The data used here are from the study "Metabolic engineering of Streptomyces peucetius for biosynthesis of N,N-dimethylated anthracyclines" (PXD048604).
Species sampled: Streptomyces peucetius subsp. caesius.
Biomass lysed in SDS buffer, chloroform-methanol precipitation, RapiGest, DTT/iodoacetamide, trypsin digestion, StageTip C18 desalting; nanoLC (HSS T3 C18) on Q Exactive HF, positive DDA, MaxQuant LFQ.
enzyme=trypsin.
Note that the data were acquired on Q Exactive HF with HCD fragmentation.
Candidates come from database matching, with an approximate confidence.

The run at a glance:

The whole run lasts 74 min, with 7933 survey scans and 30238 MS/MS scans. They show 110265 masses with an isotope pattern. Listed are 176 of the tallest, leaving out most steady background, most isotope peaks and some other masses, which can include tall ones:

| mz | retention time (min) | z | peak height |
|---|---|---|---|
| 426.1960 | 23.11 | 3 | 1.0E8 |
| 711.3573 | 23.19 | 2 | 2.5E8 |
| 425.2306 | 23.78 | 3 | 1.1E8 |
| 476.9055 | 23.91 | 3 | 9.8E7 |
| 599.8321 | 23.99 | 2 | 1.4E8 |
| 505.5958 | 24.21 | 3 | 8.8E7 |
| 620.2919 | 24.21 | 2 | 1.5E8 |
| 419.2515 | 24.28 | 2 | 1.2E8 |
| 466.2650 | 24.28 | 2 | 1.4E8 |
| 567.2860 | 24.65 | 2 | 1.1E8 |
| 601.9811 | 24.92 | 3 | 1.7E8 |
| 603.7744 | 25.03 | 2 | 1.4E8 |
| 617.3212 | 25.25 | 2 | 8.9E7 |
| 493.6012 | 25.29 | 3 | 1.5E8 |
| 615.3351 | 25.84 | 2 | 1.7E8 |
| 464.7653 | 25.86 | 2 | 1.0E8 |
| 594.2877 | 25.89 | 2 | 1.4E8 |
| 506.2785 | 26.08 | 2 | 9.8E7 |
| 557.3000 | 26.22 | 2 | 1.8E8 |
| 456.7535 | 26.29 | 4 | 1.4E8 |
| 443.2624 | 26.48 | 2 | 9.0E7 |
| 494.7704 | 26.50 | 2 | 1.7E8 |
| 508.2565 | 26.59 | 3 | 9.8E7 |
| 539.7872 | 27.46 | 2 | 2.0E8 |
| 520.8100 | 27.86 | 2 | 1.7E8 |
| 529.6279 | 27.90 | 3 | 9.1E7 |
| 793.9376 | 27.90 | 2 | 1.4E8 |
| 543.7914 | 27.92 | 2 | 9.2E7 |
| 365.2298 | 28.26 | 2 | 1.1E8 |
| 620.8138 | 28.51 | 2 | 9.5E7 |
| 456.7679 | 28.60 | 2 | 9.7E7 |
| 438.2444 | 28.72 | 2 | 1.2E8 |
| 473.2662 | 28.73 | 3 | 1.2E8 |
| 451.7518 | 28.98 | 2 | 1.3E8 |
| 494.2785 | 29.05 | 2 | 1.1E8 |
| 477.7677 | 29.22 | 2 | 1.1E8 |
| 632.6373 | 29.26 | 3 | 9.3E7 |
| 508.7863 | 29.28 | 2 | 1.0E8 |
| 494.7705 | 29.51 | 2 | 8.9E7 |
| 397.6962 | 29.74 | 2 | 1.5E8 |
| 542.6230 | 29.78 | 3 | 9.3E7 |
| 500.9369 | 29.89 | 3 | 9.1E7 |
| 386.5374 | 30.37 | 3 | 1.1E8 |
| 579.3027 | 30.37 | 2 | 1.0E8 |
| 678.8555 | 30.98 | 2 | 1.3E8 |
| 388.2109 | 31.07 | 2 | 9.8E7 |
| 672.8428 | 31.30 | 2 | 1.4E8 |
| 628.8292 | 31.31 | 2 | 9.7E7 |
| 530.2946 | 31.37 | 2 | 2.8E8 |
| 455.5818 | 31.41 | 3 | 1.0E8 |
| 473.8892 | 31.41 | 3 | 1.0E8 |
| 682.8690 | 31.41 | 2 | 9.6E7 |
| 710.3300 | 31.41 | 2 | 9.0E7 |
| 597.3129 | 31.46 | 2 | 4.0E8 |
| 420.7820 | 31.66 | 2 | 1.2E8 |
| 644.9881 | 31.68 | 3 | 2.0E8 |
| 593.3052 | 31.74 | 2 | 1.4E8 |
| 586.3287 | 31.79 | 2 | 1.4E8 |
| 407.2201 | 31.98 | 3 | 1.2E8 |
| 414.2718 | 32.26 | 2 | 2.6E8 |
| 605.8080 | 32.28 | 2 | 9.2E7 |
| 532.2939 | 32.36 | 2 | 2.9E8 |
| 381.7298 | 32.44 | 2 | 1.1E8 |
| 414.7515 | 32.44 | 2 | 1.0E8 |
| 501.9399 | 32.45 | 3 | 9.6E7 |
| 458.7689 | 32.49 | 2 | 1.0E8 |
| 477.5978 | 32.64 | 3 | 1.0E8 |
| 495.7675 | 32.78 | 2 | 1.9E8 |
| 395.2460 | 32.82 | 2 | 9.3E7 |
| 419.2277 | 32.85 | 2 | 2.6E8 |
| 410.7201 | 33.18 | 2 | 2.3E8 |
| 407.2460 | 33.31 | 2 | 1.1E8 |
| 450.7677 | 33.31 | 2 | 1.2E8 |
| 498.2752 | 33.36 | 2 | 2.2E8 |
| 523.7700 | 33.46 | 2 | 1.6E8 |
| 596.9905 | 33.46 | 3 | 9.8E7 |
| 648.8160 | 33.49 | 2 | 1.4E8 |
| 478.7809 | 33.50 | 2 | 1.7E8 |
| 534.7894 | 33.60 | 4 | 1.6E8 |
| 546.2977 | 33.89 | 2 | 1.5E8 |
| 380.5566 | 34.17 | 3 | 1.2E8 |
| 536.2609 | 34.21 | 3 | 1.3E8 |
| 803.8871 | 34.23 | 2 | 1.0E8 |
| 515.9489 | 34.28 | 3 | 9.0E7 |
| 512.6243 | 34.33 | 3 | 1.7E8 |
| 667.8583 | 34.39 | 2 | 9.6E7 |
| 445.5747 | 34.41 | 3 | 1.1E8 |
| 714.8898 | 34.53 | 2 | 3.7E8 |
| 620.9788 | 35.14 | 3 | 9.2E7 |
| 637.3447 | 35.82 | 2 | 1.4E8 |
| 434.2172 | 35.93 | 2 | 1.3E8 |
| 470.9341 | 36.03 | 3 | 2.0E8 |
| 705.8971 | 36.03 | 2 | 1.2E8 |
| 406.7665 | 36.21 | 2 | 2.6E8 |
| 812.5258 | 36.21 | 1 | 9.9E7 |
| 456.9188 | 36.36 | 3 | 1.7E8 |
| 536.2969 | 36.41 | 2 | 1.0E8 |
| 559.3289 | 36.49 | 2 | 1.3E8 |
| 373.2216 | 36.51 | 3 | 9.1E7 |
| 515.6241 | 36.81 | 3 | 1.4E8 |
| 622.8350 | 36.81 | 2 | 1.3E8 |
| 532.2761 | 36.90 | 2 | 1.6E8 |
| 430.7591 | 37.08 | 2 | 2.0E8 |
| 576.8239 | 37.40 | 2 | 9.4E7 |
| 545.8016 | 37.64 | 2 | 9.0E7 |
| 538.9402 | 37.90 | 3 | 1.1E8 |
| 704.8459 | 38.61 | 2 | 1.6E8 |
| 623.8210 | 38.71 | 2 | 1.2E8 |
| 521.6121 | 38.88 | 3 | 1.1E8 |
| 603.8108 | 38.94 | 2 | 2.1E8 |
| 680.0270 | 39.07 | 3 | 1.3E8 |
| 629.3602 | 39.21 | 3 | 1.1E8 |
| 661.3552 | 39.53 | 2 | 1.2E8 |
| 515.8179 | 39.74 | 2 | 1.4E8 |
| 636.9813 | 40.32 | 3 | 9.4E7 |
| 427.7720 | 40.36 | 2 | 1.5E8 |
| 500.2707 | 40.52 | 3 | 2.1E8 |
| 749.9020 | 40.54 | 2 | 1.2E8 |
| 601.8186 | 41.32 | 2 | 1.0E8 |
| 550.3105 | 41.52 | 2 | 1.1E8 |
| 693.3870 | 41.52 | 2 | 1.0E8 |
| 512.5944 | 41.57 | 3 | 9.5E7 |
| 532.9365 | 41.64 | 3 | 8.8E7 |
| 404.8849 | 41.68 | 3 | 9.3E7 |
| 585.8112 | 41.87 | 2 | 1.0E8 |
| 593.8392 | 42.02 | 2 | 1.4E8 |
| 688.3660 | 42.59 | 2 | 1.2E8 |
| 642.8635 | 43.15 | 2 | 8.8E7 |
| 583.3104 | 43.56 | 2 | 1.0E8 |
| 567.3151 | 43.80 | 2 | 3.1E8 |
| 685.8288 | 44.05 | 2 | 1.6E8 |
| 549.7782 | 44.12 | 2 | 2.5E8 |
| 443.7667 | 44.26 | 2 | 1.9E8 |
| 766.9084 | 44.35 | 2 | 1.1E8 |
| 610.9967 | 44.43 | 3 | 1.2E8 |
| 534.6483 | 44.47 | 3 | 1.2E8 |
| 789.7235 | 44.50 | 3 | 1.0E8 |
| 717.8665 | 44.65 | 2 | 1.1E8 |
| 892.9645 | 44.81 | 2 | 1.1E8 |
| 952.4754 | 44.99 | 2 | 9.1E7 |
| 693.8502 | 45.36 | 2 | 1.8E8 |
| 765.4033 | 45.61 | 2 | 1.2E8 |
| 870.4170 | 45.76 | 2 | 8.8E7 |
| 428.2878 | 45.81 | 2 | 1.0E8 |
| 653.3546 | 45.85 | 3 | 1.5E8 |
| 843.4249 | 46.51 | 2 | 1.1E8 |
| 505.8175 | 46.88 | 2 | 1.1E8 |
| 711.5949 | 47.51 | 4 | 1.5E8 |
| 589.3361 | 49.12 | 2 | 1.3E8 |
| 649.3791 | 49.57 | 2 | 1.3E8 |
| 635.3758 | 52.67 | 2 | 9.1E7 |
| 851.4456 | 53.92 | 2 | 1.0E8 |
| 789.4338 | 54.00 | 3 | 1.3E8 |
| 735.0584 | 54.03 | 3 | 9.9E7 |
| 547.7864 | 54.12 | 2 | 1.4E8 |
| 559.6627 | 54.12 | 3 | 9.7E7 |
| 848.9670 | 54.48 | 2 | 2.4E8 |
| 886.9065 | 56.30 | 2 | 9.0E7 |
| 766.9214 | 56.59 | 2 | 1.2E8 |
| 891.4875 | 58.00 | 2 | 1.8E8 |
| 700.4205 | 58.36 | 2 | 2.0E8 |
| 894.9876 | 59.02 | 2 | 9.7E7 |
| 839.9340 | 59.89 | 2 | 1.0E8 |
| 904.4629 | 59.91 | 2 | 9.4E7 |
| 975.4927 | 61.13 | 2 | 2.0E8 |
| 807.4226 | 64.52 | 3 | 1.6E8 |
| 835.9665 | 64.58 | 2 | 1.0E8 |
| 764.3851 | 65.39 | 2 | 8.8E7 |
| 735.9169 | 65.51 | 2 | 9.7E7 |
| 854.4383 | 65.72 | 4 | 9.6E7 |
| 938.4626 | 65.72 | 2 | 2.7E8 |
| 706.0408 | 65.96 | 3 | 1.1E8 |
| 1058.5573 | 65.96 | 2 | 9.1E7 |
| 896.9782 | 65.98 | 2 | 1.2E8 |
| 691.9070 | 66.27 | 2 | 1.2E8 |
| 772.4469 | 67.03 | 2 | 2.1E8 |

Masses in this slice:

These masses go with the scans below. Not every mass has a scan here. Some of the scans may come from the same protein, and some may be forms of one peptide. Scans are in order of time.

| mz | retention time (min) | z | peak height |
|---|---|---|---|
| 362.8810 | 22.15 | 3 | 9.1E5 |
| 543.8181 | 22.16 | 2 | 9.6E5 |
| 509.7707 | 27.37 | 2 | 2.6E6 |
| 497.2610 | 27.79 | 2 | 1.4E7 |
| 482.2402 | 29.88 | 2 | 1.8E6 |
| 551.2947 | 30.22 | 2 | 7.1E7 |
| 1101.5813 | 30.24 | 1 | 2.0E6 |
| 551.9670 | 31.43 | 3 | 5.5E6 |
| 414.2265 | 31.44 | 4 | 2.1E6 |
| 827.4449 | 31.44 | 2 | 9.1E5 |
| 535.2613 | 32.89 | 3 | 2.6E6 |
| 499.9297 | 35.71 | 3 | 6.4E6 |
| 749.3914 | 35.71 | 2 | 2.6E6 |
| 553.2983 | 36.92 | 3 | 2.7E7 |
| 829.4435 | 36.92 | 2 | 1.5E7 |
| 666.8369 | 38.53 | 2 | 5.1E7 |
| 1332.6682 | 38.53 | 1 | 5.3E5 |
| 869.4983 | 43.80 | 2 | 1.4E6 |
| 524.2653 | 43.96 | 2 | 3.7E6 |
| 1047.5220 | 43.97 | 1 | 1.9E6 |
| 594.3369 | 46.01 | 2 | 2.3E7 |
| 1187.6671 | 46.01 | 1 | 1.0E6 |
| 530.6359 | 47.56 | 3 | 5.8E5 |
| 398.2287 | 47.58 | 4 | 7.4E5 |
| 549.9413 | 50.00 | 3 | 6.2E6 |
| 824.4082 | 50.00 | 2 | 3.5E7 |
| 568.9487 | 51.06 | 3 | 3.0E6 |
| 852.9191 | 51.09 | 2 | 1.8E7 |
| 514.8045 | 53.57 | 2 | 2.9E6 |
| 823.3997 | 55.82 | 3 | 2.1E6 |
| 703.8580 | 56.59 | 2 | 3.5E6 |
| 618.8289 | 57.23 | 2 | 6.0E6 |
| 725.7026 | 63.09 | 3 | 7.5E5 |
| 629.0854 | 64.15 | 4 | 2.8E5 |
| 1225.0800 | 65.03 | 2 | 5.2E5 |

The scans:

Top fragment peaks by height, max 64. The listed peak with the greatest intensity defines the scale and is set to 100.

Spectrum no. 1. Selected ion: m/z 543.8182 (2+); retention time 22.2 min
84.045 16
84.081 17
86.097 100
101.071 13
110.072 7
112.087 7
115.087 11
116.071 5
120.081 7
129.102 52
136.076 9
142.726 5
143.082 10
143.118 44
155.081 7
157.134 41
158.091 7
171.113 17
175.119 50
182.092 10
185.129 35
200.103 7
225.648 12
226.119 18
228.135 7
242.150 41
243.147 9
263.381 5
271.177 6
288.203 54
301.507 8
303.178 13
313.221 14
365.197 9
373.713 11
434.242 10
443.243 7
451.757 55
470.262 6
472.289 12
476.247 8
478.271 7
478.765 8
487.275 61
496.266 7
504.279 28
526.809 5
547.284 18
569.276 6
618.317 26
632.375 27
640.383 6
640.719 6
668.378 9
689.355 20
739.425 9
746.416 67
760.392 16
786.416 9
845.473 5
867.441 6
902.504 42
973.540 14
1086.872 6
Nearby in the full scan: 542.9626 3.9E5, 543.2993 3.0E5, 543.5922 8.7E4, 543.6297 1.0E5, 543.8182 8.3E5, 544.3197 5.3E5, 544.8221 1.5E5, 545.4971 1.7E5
Possible identities:
- IAGVNKSEIR [confident]
Protein: Sn-glycerol-3-phosphate ABC transporter ATP-binding protein UgpC (ugpC, A0ABY6I7G6)
Fragment matches: 175.12 (y1), 288.20 (y2), 504.28 (y4), 632.38 (y5), 746.42 (y6), 373.71 (y6++), 902.50 (y8), 451.76 (y8++), 973.54 (y9), 487.28 (y9++), 185.13 (b2), 242.15 (b3), 158.09 (y1-NH3), 271.18 (y2-NH3), 365.20 (y6-NH3++), 443.24 (y8-NH3++), 478.27 (y9-H2O++), 478.77 (y9-NH3++), 157.13 (a2), 228.14 (internal AGV), 243.15 (internal NK), 84.05 (imm. E-H2O), 84.08 (imm. K-NH3), 86.10 (imm. L/I), 112.09 (imm. R-NH3)
Probably mixed in: KRPGSAAAQAAAAATER [z=3] - 476.25 (y4), 547.28 (y5), 618.32 (y6), 689.36 (y7), 739.43 (b8), 760.39 (y8)

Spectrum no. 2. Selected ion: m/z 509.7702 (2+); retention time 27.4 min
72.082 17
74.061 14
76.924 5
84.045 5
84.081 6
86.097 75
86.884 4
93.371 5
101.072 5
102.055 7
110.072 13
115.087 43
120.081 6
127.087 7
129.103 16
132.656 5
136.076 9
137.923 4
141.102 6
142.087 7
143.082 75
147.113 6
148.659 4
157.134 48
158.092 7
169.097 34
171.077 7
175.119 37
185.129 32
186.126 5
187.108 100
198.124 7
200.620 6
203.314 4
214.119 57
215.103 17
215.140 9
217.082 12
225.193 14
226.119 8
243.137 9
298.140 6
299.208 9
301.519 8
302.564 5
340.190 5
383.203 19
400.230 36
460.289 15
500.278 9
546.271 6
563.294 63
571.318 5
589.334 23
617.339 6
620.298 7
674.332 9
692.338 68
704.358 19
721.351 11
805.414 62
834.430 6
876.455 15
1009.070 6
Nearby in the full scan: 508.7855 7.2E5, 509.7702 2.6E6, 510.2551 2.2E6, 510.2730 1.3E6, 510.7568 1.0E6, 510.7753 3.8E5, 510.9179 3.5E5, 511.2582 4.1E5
Possible identities:
- AAALEYPQR [confident]
Fragment matches: 175.12 (y1), 400.23 (y3), 563.29 (y4), 692.34 (y5), 805.41 (y6), 876.46 (y7), 143.08 (b2), 214.12 (b3), 158.09 (y1-NH3), 383.20 (y3-NH3), 546.27 (y4-NH3), 674.33 (y5-H2O), 115.09 (a2), 186.13 (a3), 157.13 (internal AL-CO), 185.13 (internal AL), 198.12 (internal PQ-CO), 226.12 (internal PQ), 84.05 (imm. E-H2O), 86.10 (imm. L/I), 101.07 (imm. Q), 102.06 (imm. E), 136.08 (imm. Y)

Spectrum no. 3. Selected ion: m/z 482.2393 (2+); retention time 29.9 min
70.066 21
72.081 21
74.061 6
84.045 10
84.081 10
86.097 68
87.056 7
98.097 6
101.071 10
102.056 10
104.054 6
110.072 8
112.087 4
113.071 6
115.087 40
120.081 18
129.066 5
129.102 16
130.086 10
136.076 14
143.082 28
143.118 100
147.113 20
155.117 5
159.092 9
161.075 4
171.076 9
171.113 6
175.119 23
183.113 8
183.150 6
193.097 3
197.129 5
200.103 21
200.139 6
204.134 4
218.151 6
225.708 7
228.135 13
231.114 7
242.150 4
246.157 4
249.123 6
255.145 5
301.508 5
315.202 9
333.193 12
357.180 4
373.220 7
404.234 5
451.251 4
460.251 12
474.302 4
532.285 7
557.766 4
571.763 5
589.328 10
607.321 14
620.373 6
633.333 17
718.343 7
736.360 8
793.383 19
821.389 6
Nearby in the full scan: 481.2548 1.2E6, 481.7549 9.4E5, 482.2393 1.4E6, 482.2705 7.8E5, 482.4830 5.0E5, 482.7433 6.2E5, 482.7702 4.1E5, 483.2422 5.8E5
Possible identities:
- AAGMTAGAWK [confident]
Protein: 23S rRNA (Guanosine(2251)-2'-O)-methyltransferase RlmB (rlmB, A0ABY6IAR7)
Fragment matches: 147.11 (y1), 333.19 (y2), 404.23 (y3), 532.29 (y5), 633.33 (y6), 821.39 (y8), 143.08 (b2), 200.10 (b3), 129.10 (y1-H2O), 130.09 (y1-NH3), 115.09 (a2), 74.06 (imm. T), 84.08 (imm. K-NH3), 104.05 (imm. M), 159.09 (imm. W)

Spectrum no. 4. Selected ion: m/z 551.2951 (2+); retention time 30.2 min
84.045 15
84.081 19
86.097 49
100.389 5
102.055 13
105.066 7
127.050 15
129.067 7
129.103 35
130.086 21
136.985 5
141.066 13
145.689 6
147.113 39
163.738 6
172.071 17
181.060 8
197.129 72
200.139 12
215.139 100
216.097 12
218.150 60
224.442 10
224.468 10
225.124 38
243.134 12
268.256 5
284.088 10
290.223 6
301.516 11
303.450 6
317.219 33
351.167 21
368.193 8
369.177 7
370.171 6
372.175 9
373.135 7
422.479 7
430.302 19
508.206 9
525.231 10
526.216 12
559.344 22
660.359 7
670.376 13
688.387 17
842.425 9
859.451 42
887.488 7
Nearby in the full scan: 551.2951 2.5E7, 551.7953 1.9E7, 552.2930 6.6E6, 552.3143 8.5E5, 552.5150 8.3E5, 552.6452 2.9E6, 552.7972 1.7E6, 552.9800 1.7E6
Possible identities:
- ELGNEELVAK [confident]
Protein: Large ribosomal subunit protein uL29 (rpmC, A0ABY6IA89)
Fragment matches: 147.11 (y1), 218.15 (y2), 317.22 (y3), 430.30 (y4), 559.34 (y5), 688.39 (y6), 859.45 (y8), 243.13 (b2), 129.10 (y1-H2O), 130.09 (y1-NH3), 200.14 (y2-H2O), 670.38 (y6-H2O), 842.43 (y8-NH3), 225.12 (b2-H2O), 525.23 (b5-H2O), 526.22 (b5-NH3), 102.06 (a1), 215.14 (a2), 172.07 (internal GN), 372.18 (internal EEL), 373.14 (internal NEE), 84.05 (imm. E-H2O), 84.08 (imm. K-NH3), 86.10 (imm. L/I)

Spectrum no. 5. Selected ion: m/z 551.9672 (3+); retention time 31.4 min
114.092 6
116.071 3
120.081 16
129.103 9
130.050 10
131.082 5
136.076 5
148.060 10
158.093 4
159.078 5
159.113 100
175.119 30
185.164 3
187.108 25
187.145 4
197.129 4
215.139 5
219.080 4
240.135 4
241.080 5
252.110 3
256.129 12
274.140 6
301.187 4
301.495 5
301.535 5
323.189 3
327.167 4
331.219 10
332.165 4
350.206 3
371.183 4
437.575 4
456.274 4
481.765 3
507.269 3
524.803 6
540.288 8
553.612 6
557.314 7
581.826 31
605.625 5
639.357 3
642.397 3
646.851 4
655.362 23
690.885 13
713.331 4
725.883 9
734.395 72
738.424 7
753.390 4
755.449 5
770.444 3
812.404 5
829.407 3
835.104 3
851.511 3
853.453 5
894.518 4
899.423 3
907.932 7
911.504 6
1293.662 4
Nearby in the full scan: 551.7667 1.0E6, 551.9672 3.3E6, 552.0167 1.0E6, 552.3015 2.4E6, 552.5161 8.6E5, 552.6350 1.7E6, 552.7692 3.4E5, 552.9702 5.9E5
Possible identities:
- SVSAFGGHGVVVPERR [confident]
Protein: 23S rRNA (Guanosine(2251)-2'-O)-methyltransferase RlmB (rlmB, A0ABY6IAR7)
Fragment matches: 175.12 (y1), 331.22 (y2), 557.31 (y4), 755.45 (y6), 456.27 (y8++), 524.80 (y9++), 581.83 (y11++), 655.36 (y12++), 690.89 (y13++), 734.40 (y14++), 187.11 (b2), 274.14 (b3), 158.09 (y1-NH3), 540.29 (y4-NH3), 639.36 (y5-NH3), 738.42 (y6-NH3), 894.52 (y8-NH3), 646.85 (y12-NH3++), 725.88 (y14-NH3++), 256.13 (b3-H2O), 327.17 (b4-H2O), 159.11 (a2), 131.08 (internal SA-CO), 159.08 (internal SA), 197.13 (internal VP), 252.11 (internal GGH), 120.08 (imm. F)

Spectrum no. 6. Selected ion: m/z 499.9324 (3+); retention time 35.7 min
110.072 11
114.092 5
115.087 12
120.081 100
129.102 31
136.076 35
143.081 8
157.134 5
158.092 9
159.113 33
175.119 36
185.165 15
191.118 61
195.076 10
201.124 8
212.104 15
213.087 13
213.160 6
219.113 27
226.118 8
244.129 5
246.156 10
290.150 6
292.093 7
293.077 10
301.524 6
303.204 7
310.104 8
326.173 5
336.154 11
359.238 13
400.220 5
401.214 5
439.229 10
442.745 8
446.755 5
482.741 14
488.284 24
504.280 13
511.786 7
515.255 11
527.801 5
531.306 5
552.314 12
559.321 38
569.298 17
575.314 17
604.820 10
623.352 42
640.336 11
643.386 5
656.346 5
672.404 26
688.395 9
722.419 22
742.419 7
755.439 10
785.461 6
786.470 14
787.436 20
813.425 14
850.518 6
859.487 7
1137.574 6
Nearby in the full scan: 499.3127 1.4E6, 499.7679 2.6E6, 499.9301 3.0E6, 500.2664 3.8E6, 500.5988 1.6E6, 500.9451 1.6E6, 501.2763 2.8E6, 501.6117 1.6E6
Possible identities:
- AFAANGDKVAITYR selected as M+1 [fairly confident]
Fragment matches: 175.12 (y1), 439.23 (y3), 552.31 (y4), 623.35 (y5), 722.42 (y6), 850.52 (y7), 511.79 (y9++), 219.11 (b2), 290.15 (b3), 158.09 (y1-NH3), 191.12 (a2), 400.22 (internal GDKV), 120.08 (imm. F), 136.08 (imm. Y)

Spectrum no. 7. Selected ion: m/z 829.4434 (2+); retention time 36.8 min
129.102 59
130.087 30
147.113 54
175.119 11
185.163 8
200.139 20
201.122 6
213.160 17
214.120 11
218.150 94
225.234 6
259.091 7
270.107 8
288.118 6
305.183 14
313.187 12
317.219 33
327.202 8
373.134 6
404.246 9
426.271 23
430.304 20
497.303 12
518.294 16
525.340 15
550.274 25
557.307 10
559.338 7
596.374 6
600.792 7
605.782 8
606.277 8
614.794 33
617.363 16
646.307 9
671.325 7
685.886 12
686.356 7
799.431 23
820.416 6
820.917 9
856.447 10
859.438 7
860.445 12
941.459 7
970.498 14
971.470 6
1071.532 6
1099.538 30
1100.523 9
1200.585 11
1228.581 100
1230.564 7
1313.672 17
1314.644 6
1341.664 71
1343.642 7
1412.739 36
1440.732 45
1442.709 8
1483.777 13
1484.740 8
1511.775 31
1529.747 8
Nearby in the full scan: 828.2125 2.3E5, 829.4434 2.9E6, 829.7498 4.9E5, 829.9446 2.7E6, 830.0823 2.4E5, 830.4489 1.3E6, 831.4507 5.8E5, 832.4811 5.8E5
Against scan 4, the neutral mass is about 556.30 Da heavier. The peaks in common include that scan's y1, y2, y3 and y4. Shifted by that mass: scan 4's b2 to 799.43 (b7 here).
Possible identities:
- ASELRELGNEELVAK [confident]
Protein: Large ribosomal subunit protein uL29 (rpmC, A0ABY6IA89)
Fragment matches: 147.11 (y1), 218.15 (y2), 317.22 (y3), 430.30 (y4), 685.89 (y12++), 288.12 (b3), 557.31 (b5), 799.43 (b7), 856.45 (b8), 970.50 (b9), 1099.54 (b10), 550.27 (b10++), 1228.58 (b11), 614.79 (b11++), 1341.66 (b12), 1440.73 (b13), 1511.78 (b14), 129.10 (y1-H2O), 130.09 (y1-NH3), 200.14 (y2-H2O), 201.12 (y2-NH3), 270.11 (b3-H2O), 605.78 (b11-H2O++), 606.28 (b11-NH3++), 1200.59 (a11), 1313.67 (a12), 1412.74 (a13), 1483.78 (a14), 185.16 (internal LV-CO), 213.16 (internal LV), 259.09 (internal EE), 373.13 (internal NEE)

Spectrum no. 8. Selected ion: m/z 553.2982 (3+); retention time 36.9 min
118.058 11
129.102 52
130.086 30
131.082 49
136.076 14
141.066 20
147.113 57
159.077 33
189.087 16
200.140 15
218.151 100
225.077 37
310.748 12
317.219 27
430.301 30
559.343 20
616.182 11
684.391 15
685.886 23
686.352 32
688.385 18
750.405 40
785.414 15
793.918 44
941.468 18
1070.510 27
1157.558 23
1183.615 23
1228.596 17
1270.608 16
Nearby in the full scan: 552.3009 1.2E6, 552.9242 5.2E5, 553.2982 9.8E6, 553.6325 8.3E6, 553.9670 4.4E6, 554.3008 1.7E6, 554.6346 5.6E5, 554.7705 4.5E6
The same neutral mass as scan 7, at another charge and at about the same time. The peaks in common include that scan's b11, y1, y2, y3, y4 and y12++.
Possible identities:
- ASELRELGNEELVAK [confident]
Protein: Large ribosomal subunit protein uL29 (rpmC, A0ABY6IA89)
Fragment matches: 147.11 (y1), 218.15 (y2), 317.22 (y3), 430.30 (y4), 559.34 (y5), 688.39 (y6), 685.89 (y12++), 750.41 (y13++), 793.92 (y14++), 159.08 (b2), 686.35 (b6), 1228.60 (b11), 129.10 (y1-H2O), 130.09 (y1-NH3), 200.14 (y2-H2O), 785.41 (y7-NH3), 141.07 (b2-H2O), 131.08 (a2)

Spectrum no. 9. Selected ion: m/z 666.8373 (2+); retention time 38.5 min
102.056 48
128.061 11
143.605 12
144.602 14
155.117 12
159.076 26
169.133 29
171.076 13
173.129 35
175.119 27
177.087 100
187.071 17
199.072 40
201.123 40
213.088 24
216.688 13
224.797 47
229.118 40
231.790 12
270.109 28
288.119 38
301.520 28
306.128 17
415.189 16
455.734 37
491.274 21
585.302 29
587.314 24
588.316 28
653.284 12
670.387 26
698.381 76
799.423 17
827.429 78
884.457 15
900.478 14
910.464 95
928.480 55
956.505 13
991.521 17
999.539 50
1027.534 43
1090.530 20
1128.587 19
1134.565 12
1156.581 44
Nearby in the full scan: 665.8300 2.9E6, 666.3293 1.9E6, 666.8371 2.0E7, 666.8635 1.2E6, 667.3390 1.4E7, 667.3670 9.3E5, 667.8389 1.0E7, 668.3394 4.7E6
Possible identities:
- ERELGIETVESA [confident]
Protein: Large ribosomal subunit protein uL29 (rpmC, A0ABY6IA89)
Fragment matches: 177.09 (y2), 306.13 (y3), 415.19 (b3), 585.30 (b5), 698.38 (b6), 827.43 (b7), 928.48 (b8), 1027.53 (b9), 1156.58 (b10), 159.08 (y2-H2O), 288.12 (y3-H2O), 900.48 (y9-H2O), 910.46 (b8-H2O), 455.73 (b8-H2O++), 102.06 (a1), 670.39 (a6), 799.42 (a7), 999.54 (a9), 1128.59 (a10), 173.13 (internal TV-CO), 201.12 (internal TV), 229.12 (internal VE)

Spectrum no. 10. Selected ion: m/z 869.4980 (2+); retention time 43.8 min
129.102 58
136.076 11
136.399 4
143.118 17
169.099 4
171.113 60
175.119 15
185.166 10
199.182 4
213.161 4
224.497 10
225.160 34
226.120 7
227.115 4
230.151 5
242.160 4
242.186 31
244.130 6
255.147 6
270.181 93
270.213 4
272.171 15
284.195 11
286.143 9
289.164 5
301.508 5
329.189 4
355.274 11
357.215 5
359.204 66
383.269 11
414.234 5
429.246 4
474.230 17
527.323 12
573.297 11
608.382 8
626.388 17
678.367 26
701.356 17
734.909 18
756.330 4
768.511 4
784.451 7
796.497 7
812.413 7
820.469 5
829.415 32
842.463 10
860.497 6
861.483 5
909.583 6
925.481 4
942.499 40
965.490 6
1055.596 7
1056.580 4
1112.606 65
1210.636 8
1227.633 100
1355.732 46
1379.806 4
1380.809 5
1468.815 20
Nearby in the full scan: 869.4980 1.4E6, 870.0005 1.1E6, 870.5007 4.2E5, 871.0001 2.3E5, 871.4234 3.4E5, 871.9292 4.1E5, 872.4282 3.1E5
Possible identities:
- VAVLKDGLLQQVDSPR [confident]
Protein: Sn-glycerol-3-phosphate ABC transporter ATP-binding protein UgpC (ugpC, A0ABY6I7G6)
Fragment matches: 175.12 (y1), 272.17 (y2), 359.20 (y3), 474.23 (y4), 573.30 (y5), 701.36 (y6), 829.42 (y7), 942.50 (y8), 1055.60 (y9), 1112.61 (y10), 1227.63 (y11), 1355.73 (y12), 678.37 (y12++), 1468.82 (y13), 734.91 (y13++), 784.45 (y14++), 171.11 (b2), 270.18 (b3), 383.27 (b4), 626.39 (b6), 796.50 (b8), 909.58 (b9), 255.15 (y2-NH3), 925.48 (y8-NH3), 608.38 (b6-H2O), 143.12 (a2), 242.19 (a3), 860.50 (prec-H2O++), 185.17 (internal VL-CO), 213.16 (internal VL), 244.13 (internal KD), 284.20 (internal AVL), 357.22 (internal LKD), 414.23 (internal LKDG)

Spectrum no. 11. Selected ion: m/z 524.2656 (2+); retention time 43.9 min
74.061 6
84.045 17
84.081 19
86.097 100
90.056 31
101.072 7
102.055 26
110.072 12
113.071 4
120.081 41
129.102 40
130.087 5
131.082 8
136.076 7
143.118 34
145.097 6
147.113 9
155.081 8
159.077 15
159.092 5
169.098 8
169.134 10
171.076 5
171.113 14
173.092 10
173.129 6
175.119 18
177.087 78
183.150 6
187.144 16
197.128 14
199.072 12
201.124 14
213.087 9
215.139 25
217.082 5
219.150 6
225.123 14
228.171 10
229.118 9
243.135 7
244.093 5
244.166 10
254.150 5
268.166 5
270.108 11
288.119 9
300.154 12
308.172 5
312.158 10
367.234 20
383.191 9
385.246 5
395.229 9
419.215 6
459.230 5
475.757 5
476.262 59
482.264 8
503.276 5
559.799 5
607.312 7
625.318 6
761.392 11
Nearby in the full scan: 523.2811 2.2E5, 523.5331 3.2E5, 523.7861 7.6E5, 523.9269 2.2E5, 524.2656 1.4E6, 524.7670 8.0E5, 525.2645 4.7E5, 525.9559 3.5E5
Possible identities:
- ELGIETVESA [fairly confident]
Protein: Large ribosomal subunit protein uL29 (rpmC, A0ABY6IA89)
Fragment matches: 90.06 (y1), 177.09 (y2), 243.14 (b2), 300.15 (b3), 159.08 (y2-H2O), 288.12 (y3-H2O), 225.12 (b2-H2O), 395.23 (b4-H2O), 625.32 (b6-H2O), 102.06 (a1), 215.14 (a2), 74.06 (imm. T), 84.05 (imm. E-H2O), 86.10 (imm. L/I)

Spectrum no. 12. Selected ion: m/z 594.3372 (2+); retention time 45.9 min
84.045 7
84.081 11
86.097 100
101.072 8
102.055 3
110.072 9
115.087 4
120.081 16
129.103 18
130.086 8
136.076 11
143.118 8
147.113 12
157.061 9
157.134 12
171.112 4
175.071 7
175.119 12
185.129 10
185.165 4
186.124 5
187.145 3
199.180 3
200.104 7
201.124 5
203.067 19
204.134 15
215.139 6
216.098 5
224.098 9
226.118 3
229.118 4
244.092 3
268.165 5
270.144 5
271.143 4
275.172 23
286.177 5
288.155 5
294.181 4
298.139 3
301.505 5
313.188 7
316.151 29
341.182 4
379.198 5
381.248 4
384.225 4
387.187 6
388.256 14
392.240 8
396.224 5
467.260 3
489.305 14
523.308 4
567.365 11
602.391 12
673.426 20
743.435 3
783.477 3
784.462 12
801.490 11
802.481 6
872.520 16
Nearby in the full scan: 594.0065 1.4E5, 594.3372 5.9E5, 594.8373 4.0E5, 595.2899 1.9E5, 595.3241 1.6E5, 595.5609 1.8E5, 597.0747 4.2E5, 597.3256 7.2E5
Possible identities:
- SDLAQALTIAGK [confident]
Fragment matches: 147.11 (y1), 204.13 (y2), 275.17 (y3), 388.26 (y4), 489.31 (y5), 602.39 (y6), 673.43 (y7), 801.49 (y8), 872.52 (y9), 203.07 (b2), 316.15 (b3), 387.19 (b4), 129.10 (y1-H2O), 130.09 (y1-NH3), 186.12 (y2-H2O), 783.48 (y8-H2O), 784.46 (y8-NH3), 392.24 (y8-H2O++), 298.14 (b3-H2O), 175.07 (a2), 288.16 (a3), 157.13 (internal LA-CO), 185.13 (internal LA), 187.15 (internal LT-CO), 200.10 (internal AQ), 201.12 (internal DL-CO), 215.14 (internal LT), 229.12 (internal DL), 268.17 (internal ALT-H2O), 271.14 (internal AQA), 286.18 (internal ALT), 313.19 (internal LAQ), 384.23 (internal LAQA), 84.05 (imm. Q-NH3), 84.08 (imm. K-NH3), 86.10 (imm. L/I), 101.07 (imm. Q)

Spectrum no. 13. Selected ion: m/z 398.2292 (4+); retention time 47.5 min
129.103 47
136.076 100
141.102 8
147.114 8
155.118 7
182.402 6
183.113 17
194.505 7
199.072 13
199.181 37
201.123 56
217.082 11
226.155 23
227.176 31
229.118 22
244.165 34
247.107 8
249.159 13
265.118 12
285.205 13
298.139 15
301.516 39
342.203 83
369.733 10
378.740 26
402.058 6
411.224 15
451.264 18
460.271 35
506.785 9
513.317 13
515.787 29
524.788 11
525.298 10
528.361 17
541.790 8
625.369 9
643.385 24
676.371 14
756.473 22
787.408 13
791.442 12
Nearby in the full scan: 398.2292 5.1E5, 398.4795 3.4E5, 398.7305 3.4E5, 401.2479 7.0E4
Possible identities:
- ILDLSEYLDRKPK [confident]
Protein: Sn-glycerol-3-phosphate ABC transporter ATP-binding protein UgpC (ugpC, A0ABY6I7G6)
Fragment matches: 147.11 (y1), 244.17 (y2), 528.36 (y4), 643.39 (y5), 756.47 (y6), 378.74 (y6++), 460.27 (y7++), 524.79 (y8++), 227.18 (b2), 342.20 (b3), 129.10 (y1-H2O), 226.16 (y2-H2O), 625.37 (y5-H2O), 369.73 (y6-H2O++), 451.26 (y7-H2O++), 515.79 (y8-H2O++), 199.18 (a2), 183.11 (internal LS-H2O), 199.07 (internal SE-H2O), 201.12 (internal LS), 217.08 (internal SE), 229.12 (internal LD), 285.21 (internal RK), 513.32 (internal LDRK), 136.08 (imm. Y)

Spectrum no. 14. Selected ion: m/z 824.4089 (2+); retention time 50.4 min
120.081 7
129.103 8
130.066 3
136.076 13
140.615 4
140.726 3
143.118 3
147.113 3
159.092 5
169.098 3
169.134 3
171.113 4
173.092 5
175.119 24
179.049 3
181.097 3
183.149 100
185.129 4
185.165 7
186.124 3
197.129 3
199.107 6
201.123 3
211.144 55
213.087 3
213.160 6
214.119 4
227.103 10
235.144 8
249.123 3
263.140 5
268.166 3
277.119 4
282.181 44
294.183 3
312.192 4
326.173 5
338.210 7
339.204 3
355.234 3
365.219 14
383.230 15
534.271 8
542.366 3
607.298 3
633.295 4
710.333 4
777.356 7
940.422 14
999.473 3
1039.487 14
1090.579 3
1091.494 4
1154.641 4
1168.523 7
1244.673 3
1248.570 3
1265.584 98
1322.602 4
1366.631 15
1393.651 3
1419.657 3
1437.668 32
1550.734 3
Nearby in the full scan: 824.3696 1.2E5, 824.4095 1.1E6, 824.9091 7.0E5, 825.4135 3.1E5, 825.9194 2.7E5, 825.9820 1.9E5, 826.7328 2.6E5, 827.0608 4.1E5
Possible identities:
- PIATPEVYNEMLDR [confident]
Fragment matches: 175.12 (y1), 534.27 (y4), 777.36 (y6), 940.42 (y7), 1039.49 (y8), 1168.52 (y9), 1265.58 (y10), 633.30 (y10++), 1366.63 (y11), 1437.67 (y12), 211.14 (b2), 282.18 (b3), 383.23 (b4), 1419.66 (y12-H2O), 710.33 (y12-H2O++), 365.22 (b4-H2O), 183.15 (a2), 355.23 (a4), 171.11 (internal TP-CO), 173.09 (internal AT), 181.10 (internal TP-H2O), 185.13 (internal IA), 199.11 (internal TP), 227.10 (internal PE), 235.14 (internal VY-CO), 263.14 (internal VY), 326.17 (internal PEV), 136.08 (imm. Y)

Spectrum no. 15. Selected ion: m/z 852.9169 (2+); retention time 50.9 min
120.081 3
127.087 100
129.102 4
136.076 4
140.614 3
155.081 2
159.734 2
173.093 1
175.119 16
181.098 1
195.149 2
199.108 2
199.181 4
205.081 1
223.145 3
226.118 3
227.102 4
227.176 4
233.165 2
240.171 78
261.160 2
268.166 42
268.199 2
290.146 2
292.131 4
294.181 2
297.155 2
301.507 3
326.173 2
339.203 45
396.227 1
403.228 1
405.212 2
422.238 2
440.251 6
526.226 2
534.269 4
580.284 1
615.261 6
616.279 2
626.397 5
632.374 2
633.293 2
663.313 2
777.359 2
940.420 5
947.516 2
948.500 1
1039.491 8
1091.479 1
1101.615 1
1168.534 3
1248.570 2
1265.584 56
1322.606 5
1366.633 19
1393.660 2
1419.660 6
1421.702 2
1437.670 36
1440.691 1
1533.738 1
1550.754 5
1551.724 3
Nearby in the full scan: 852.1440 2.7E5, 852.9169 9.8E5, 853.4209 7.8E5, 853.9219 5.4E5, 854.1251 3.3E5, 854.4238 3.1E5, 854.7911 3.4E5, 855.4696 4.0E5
Relative to scan 14, the neutral mass is about 57.02 Da heavier. Shared peaks include that scan's y6, y7, y8, y9, y10, y10++, y11 and y12. Moved by the same mass: scan 14's b2 to 268.17, b3 to 339.20, b4 to 440.25.
Possible identities:
- [Carbamidomethyl]-PIATPEVYNEMLDR [fairly confident]
Fragment matches: 175.12 (y1), 290.15 (y2), 403.23 (y3), 534.27 (y4), 663.31 (y5), 777.36 (y6), 940.42 (y7), 1039.49 (y8), 1168.53 (y9), 1265.58 (y10), 633.29 (y10++), 1366.63 (y11), 1437.67 (y12), 1550.75 (y13), 155.08 (b1), 268.17 (b2), 339.20 (b3), 440.25 (b4), 1419.66 (y12-H2O), 1533.74 (y13-NH3), 422.24 (b4-H2O), 127.09 (a1), 240.17 (a2), 173.09 (internal AT), 181.10 (internal TP-H2O), 199.11 (internal TP), 227.10 (internal PE), 326.17 (internal PEV), 136.08 (imm. Y)

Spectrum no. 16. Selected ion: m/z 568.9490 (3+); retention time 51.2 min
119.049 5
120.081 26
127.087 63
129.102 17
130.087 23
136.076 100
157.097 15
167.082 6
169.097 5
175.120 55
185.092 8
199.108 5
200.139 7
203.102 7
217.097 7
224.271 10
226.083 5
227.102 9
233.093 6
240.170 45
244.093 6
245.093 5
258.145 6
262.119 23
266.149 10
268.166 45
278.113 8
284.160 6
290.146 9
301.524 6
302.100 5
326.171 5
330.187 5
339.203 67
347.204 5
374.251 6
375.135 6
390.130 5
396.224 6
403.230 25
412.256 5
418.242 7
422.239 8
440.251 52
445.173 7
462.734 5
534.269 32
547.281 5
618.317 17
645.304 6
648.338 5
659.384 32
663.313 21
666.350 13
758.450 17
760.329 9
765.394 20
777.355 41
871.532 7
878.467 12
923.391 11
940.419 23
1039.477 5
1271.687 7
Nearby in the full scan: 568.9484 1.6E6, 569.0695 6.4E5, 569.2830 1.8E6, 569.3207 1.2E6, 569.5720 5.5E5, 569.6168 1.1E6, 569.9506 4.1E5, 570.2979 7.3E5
Same neutral mass as scan 15, in a different charge state and at about the same time. Shared peaks include that scan's b4, y1, y2, y3, y4, y5, y6 and y7.
Possible identities:
- [Carbamidomethyl]-PIATPEVYNEMLDR [leaning]
Fragment matches: 175.12 (y1), 290.15 (y2), 403.23 (y3), 534.27 (y4), 663.31 (y5), 777.36 (y6), 940.42 (y7), 268.17 (b2), 339.20 (b3), 440.25 (b4), 666.35 (b6), 645.30 (y5-H2O), 760.33 (y6-NH3), 923.39 (y7-NH3), 422.24 (b4-H2O), 648.34 (b6-H2O), 127.09 (a1), 240.17 (a2), 412.26 (a4), 199.11 (internal TP), 226.08 (internal NE-H2O), 227.10 (internal PE), 244.09 (internal NE), 278.11 (internal YN), 326.17 (internal PEV), 375.14 (internal NEM), 136.08 (imm. Y)

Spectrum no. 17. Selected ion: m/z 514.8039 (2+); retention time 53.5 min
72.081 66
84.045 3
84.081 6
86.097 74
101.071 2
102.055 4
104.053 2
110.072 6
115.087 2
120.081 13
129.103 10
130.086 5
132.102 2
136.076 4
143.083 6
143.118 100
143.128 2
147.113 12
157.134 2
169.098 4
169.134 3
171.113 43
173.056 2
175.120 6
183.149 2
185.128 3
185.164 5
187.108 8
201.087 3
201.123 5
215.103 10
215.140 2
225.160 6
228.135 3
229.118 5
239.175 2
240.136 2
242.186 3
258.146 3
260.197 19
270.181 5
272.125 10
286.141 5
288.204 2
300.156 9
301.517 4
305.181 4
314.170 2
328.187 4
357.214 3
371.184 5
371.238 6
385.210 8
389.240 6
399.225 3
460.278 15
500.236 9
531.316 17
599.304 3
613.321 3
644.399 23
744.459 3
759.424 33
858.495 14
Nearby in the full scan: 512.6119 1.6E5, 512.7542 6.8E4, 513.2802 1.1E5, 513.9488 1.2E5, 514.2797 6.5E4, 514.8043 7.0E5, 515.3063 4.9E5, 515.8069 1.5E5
Possible identities:
- GLVDLAAELK [confident]
Fragment matches: 147.11 (y1), 260.20 (y2), 389.24 (y3), 460.28 (y4), 531.32 (y5), 644.40 (y6), 759.42 (y7), 858.50 (y8), 171.11 (b2), 270.18 (b3), 385.21 (b4), 129.10 (y1-H2O), 130.09 (y1-NH3), 143.12 (a2), 242.19 (a3), 357.21 (a4), 115.09 (internal AA-CO), 143.08 (internal AA), 157.13 (internal LA-CO), 185.13 (internal LA), 187.11 (internal VD-CO), 201.09 (internal AE), 201.12 (internal DL-CO), 215.10 (internal VD), 229.12 (internal DL), 272.13 (internal AAE), 300.16 (internal DLA), 314.17 (internal AEL), 328.19 (internal LVD), 399.23 (internal VDLA), 72.08 (imm. V), 84.05 (imm. E-H2O), 84.08 (imm. K-NH3), 86.10 (imm. L/I), 102.06 (imm. E)

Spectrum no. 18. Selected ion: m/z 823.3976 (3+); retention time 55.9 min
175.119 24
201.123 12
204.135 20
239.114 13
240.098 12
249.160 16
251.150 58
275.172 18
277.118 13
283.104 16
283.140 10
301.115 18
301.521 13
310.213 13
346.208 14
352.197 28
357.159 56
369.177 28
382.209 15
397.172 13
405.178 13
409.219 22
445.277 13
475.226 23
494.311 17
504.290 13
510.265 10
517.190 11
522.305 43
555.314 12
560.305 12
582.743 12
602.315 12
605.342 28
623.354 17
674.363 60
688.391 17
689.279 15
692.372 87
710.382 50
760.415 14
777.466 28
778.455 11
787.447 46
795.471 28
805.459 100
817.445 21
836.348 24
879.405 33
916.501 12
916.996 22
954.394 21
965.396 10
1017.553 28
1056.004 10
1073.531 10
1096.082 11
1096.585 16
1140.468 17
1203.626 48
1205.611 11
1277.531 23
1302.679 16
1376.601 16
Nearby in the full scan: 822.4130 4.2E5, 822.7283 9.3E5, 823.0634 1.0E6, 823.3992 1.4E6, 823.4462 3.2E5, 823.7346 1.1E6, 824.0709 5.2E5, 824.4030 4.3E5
Possible identities:
- C[Carbamidomethyl]PVC[Carbamidomethyl]ATFEQAVGETVEKDVAAGK selected as M+2 [confident]
Fragment matches: 204.14 (y2), 275.17 (y3), 346.21 (y4), 445.28 (y5), 560.31 (y6), 688.39 (y7), 817.45 (y8), 409.22 (y8++), 916.50 (y9), 1017.55 (y10), 1203.63 (y12), 602.32 (y12++), 1302.68 (y13), 357.16 (b3), 517.19 (b4), 689.28 (b6), 836.35 (b7), 965.40 (b8), 405.18 (internal FEQ)

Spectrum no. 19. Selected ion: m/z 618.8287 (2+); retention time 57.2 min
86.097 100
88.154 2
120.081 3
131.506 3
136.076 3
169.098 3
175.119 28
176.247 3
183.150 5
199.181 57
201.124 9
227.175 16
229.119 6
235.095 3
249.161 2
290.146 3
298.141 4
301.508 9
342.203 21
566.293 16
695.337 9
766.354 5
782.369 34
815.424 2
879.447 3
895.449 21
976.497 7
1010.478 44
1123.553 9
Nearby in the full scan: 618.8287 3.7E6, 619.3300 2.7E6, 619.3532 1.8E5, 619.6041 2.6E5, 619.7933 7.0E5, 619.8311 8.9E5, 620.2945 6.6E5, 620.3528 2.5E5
Against scan 13, this peptide measures about 353.24 Da lighter. Shared peaks include scan 13's b2 and b3. Shifted by that mass: that scan's y4 to 175.12 (y1 here), y5 to 290.15 (y2 here).
Possible identities:
- ILDLSEYLDR [confident]
Protein: Sn-glycerol-3-phosphate ABC transporter ATP-binding protein UgpC (ugpC, A0ABY6I7G6)
Fragment matches: 175.12 (y1), 290.15 (y2), 566.29 (y4), 695.34 (y5), 782.37 (y6), 895.45 (y7), 1010.48 (y8), 1123.55 (y9), 227.18 (b2), 342.20 (b3), 199.18 (a2), 201.12 (internal LS), 229.12 (internal LD), 86.10 (imm. L/I), 136.08 (imm. Y)

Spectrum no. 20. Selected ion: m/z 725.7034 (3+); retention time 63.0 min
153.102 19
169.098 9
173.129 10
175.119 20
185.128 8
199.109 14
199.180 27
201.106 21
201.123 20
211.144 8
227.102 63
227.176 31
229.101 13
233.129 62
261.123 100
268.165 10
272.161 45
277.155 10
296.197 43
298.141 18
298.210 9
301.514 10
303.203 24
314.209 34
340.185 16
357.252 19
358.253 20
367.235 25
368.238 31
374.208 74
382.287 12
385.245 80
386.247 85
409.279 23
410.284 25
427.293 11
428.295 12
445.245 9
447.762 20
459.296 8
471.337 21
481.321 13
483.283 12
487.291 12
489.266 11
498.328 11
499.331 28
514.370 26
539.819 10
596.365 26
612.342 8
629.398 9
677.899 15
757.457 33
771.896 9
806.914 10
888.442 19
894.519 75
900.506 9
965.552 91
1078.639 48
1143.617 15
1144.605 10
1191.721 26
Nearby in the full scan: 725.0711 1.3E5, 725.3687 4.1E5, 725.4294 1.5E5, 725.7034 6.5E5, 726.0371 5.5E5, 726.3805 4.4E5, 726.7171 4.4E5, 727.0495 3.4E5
Possible identities:
- LGPMYAGGFHGWAQLVADGVK selected as M+1 [leaning]
Protein: NADH-quinone oxidoreductase subunit H (nuoH, A0ABY6I9U4), if the peptide is right
Fragment matches: 303.20 (y3), 489.27 (y5), 900.51 (y9), 1143.62 (y11), 806.91 (y16++), 888.44 (y17++), 268.17 (b3), 201.11 (y4-NH3++), 153.10 (b2-H2O)

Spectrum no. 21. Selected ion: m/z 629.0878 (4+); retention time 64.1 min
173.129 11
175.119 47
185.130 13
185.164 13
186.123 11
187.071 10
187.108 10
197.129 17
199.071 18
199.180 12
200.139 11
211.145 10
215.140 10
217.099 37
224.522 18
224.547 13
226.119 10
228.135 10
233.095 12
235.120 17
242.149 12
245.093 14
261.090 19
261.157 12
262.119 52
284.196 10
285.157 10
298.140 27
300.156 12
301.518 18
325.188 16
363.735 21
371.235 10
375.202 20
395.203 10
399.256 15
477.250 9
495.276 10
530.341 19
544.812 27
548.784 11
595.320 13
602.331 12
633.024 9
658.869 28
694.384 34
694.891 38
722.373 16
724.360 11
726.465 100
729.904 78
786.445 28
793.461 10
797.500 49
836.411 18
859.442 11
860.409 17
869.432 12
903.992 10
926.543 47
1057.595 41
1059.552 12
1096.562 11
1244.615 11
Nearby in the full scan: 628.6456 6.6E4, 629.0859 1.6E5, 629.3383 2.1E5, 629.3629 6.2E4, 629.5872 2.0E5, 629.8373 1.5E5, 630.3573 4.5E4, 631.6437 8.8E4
Possible identities:
- FNLFPHMTALANVMEAPVQVKR [fairly confident]
Fragment matches: 175.12 (y1), 530.34 (y4), 726.47 (y6), 363.74 (y6++), 797.50 (y7), 399.26 (y7++), 926.54 (y8), 262.12 (b2), 375.20 (b3), 245.09 (b2-NH3), 285.16 (internal ANV), 298.14 (internal EAP), 325.19 (internal PVQ)

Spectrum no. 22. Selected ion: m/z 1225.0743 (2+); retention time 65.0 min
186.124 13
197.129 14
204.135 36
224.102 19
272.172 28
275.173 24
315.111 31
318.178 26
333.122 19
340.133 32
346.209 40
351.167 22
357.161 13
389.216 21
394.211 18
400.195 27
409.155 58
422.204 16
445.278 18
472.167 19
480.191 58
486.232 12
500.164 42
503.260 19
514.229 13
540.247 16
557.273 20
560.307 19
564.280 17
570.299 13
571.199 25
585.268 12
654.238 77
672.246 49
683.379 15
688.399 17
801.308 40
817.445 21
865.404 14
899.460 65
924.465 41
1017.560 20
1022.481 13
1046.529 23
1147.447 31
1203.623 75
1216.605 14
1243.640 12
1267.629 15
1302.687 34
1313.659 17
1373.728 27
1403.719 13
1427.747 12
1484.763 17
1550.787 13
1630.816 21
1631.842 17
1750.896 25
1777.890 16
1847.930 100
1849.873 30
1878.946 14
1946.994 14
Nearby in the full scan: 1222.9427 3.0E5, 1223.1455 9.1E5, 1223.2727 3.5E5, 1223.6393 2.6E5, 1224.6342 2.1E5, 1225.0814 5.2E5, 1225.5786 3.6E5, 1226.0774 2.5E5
Possible identities:
- C[Pyro-carbamidomethyl]PVC[Carbamidomethyl]ATFEQAVGETVEKDVAAGK [leaning]
Fragment matches: 204.14 (y2), 275.17 (y3), 346.21 (y4), 445.28 (y5), 560.31 (y6), 688.40 (y7), 817.45 (y8), 1017.56 (y10), 1203.62 (y12), 1302.69 (y13), 1373.73 (y14), 1630.82 (y16), 1777.89 (y17), 1878.95 (y18), 340.13 (b3), 500.16 (b4), 571.20 (b5), 672.25 (b6), 1147.45 (b10), 186.12 (y2-H2O), 1484.76 (y15-NH3), 654.24 (b6-H2O), 801.31 (b7-H2O), 472.17 (a4), 197.13 (internal PV), 315.11 (internal C[Carbamidomethyl]AT-H2O), 333.12 (internal C[Carbamidomethyl]AT), 357.16 (internal PVC[Carbamidomethyl]), 480.19 (internal C[Carbamidomethyl]ATF)

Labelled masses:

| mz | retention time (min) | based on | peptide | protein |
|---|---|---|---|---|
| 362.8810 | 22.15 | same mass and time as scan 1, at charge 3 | IAGVNKSEIR | ugpC |
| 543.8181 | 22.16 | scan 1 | IAGVNKSEIR | ugpC |
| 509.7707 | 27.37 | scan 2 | AAALEYPQR | - |
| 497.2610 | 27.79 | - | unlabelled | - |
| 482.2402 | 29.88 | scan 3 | AAGMTAGAWK | rlmB |
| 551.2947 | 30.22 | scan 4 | ELGNEELVAK | rpmC |
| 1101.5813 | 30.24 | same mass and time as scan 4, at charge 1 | ELGNEELVAK | rpmC |
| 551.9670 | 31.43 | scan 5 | SVSAFGGHGVVVPERR | rlmB |
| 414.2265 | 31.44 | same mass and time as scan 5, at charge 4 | SVSAFGGHGVVVPERR | rlmB |
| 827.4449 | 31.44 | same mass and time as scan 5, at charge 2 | SVSAFGGHGVVVPERR | rlmB |
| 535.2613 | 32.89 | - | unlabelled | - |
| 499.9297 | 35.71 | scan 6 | AFAANGDKVAITYR selected as M+1 | - |
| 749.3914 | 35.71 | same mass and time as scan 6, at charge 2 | AFAANGDKVAITYR selected as M+1 | - |
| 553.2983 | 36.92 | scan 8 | ASELRELGNEELVAK | rpmC |
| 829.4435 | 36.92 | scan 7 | ASELRELGNEELVAK | rpmC |
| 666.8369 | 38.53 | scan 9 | ERELGIETVESA | rpmC |
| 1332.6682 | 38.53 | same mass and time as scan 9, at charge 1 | ERELGIETVESA | rpmC |
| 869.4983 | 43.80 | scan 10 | VAVLKDGLLQQVDSPR | ugpC |
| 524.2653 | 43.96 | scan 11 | ELGIETVESA | rpmC |
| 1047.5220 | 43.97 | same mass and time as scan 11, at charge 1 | ELGIETVESA | rpmC |
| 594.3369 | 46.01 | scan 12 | SDLAQALTIAGK | - |
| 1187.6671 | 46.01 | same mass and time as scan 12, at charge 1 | SDLAQALTIAGK | - |
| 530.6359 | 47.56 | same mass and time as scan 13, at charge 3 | ILDLSEYLDRKPK | ugpC |
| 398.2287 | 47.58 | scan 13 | ILDLSEYLDRKPK | ugpC |
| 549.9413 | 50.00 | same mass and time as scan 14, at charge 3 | PIATPEVYNEMLDR | - |
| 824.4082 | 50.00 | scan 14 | PIATPEVYNEMLDR | - |
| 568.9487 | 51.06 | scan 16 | [Carbamidomethyl]-PIATPEVYNEMLDR (uncertain) | - |
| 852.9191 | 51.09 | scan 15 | [Carbamidomethyl]-PIATPEVYNEMLDR | - |
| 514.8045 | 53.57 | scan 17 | GLVDLAAELK | - |
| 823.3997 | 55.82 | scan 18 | C[Carbamidomethyl]PVC[Carbamidomethyl]ATFEQAVGETVEKDVAAGK selected as M+2 | - |
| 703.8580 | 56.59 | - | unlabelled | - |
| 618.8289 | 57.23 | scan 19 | ILDLSEYLDR | ugpC |
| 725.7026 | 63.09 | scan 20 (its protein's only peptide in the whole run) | LGPMYAGGFHGWAQLVADGVK selected as M+1 (uncertain) | nuoH, if the peptide is right (rests on one peptide) |
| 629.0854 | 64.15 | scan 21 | FNLFPHMTALANVMEAPVQVKR | - |
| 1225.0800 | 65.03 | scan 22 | C[Pyro-carbamidomethyl]PVC[Carbamidomethyl]ATFEQAVGETVEKDVAAGK (uncertain) | - |

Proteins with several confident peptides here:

- Scans 1, 10, 13 and 19: 4 peptides of Sn-glycerol-3-phosphate ABC transporter ATP-binding protein UgpC (ugpC, A0ABY6I7G6). These scans cover residues 104-113, 122-134 and 206-221 of its 374 residues.
- Scans 3 and 5: 2 peptides of 23S rRNA (Guanosine(2251)-2'-O)-methyltransferase RlmB (rlmB, A0ABY6IAR7). These scans cover residues 187-212 of its 316 residues.
- Scans 4, 7, 8, 9 and 11: 4 peptides of Large ribosomal subunit protein uL29 (rpmC, A0ABY6IA89). These scans cover residues 7-21 and 63-74 of its 74 residues.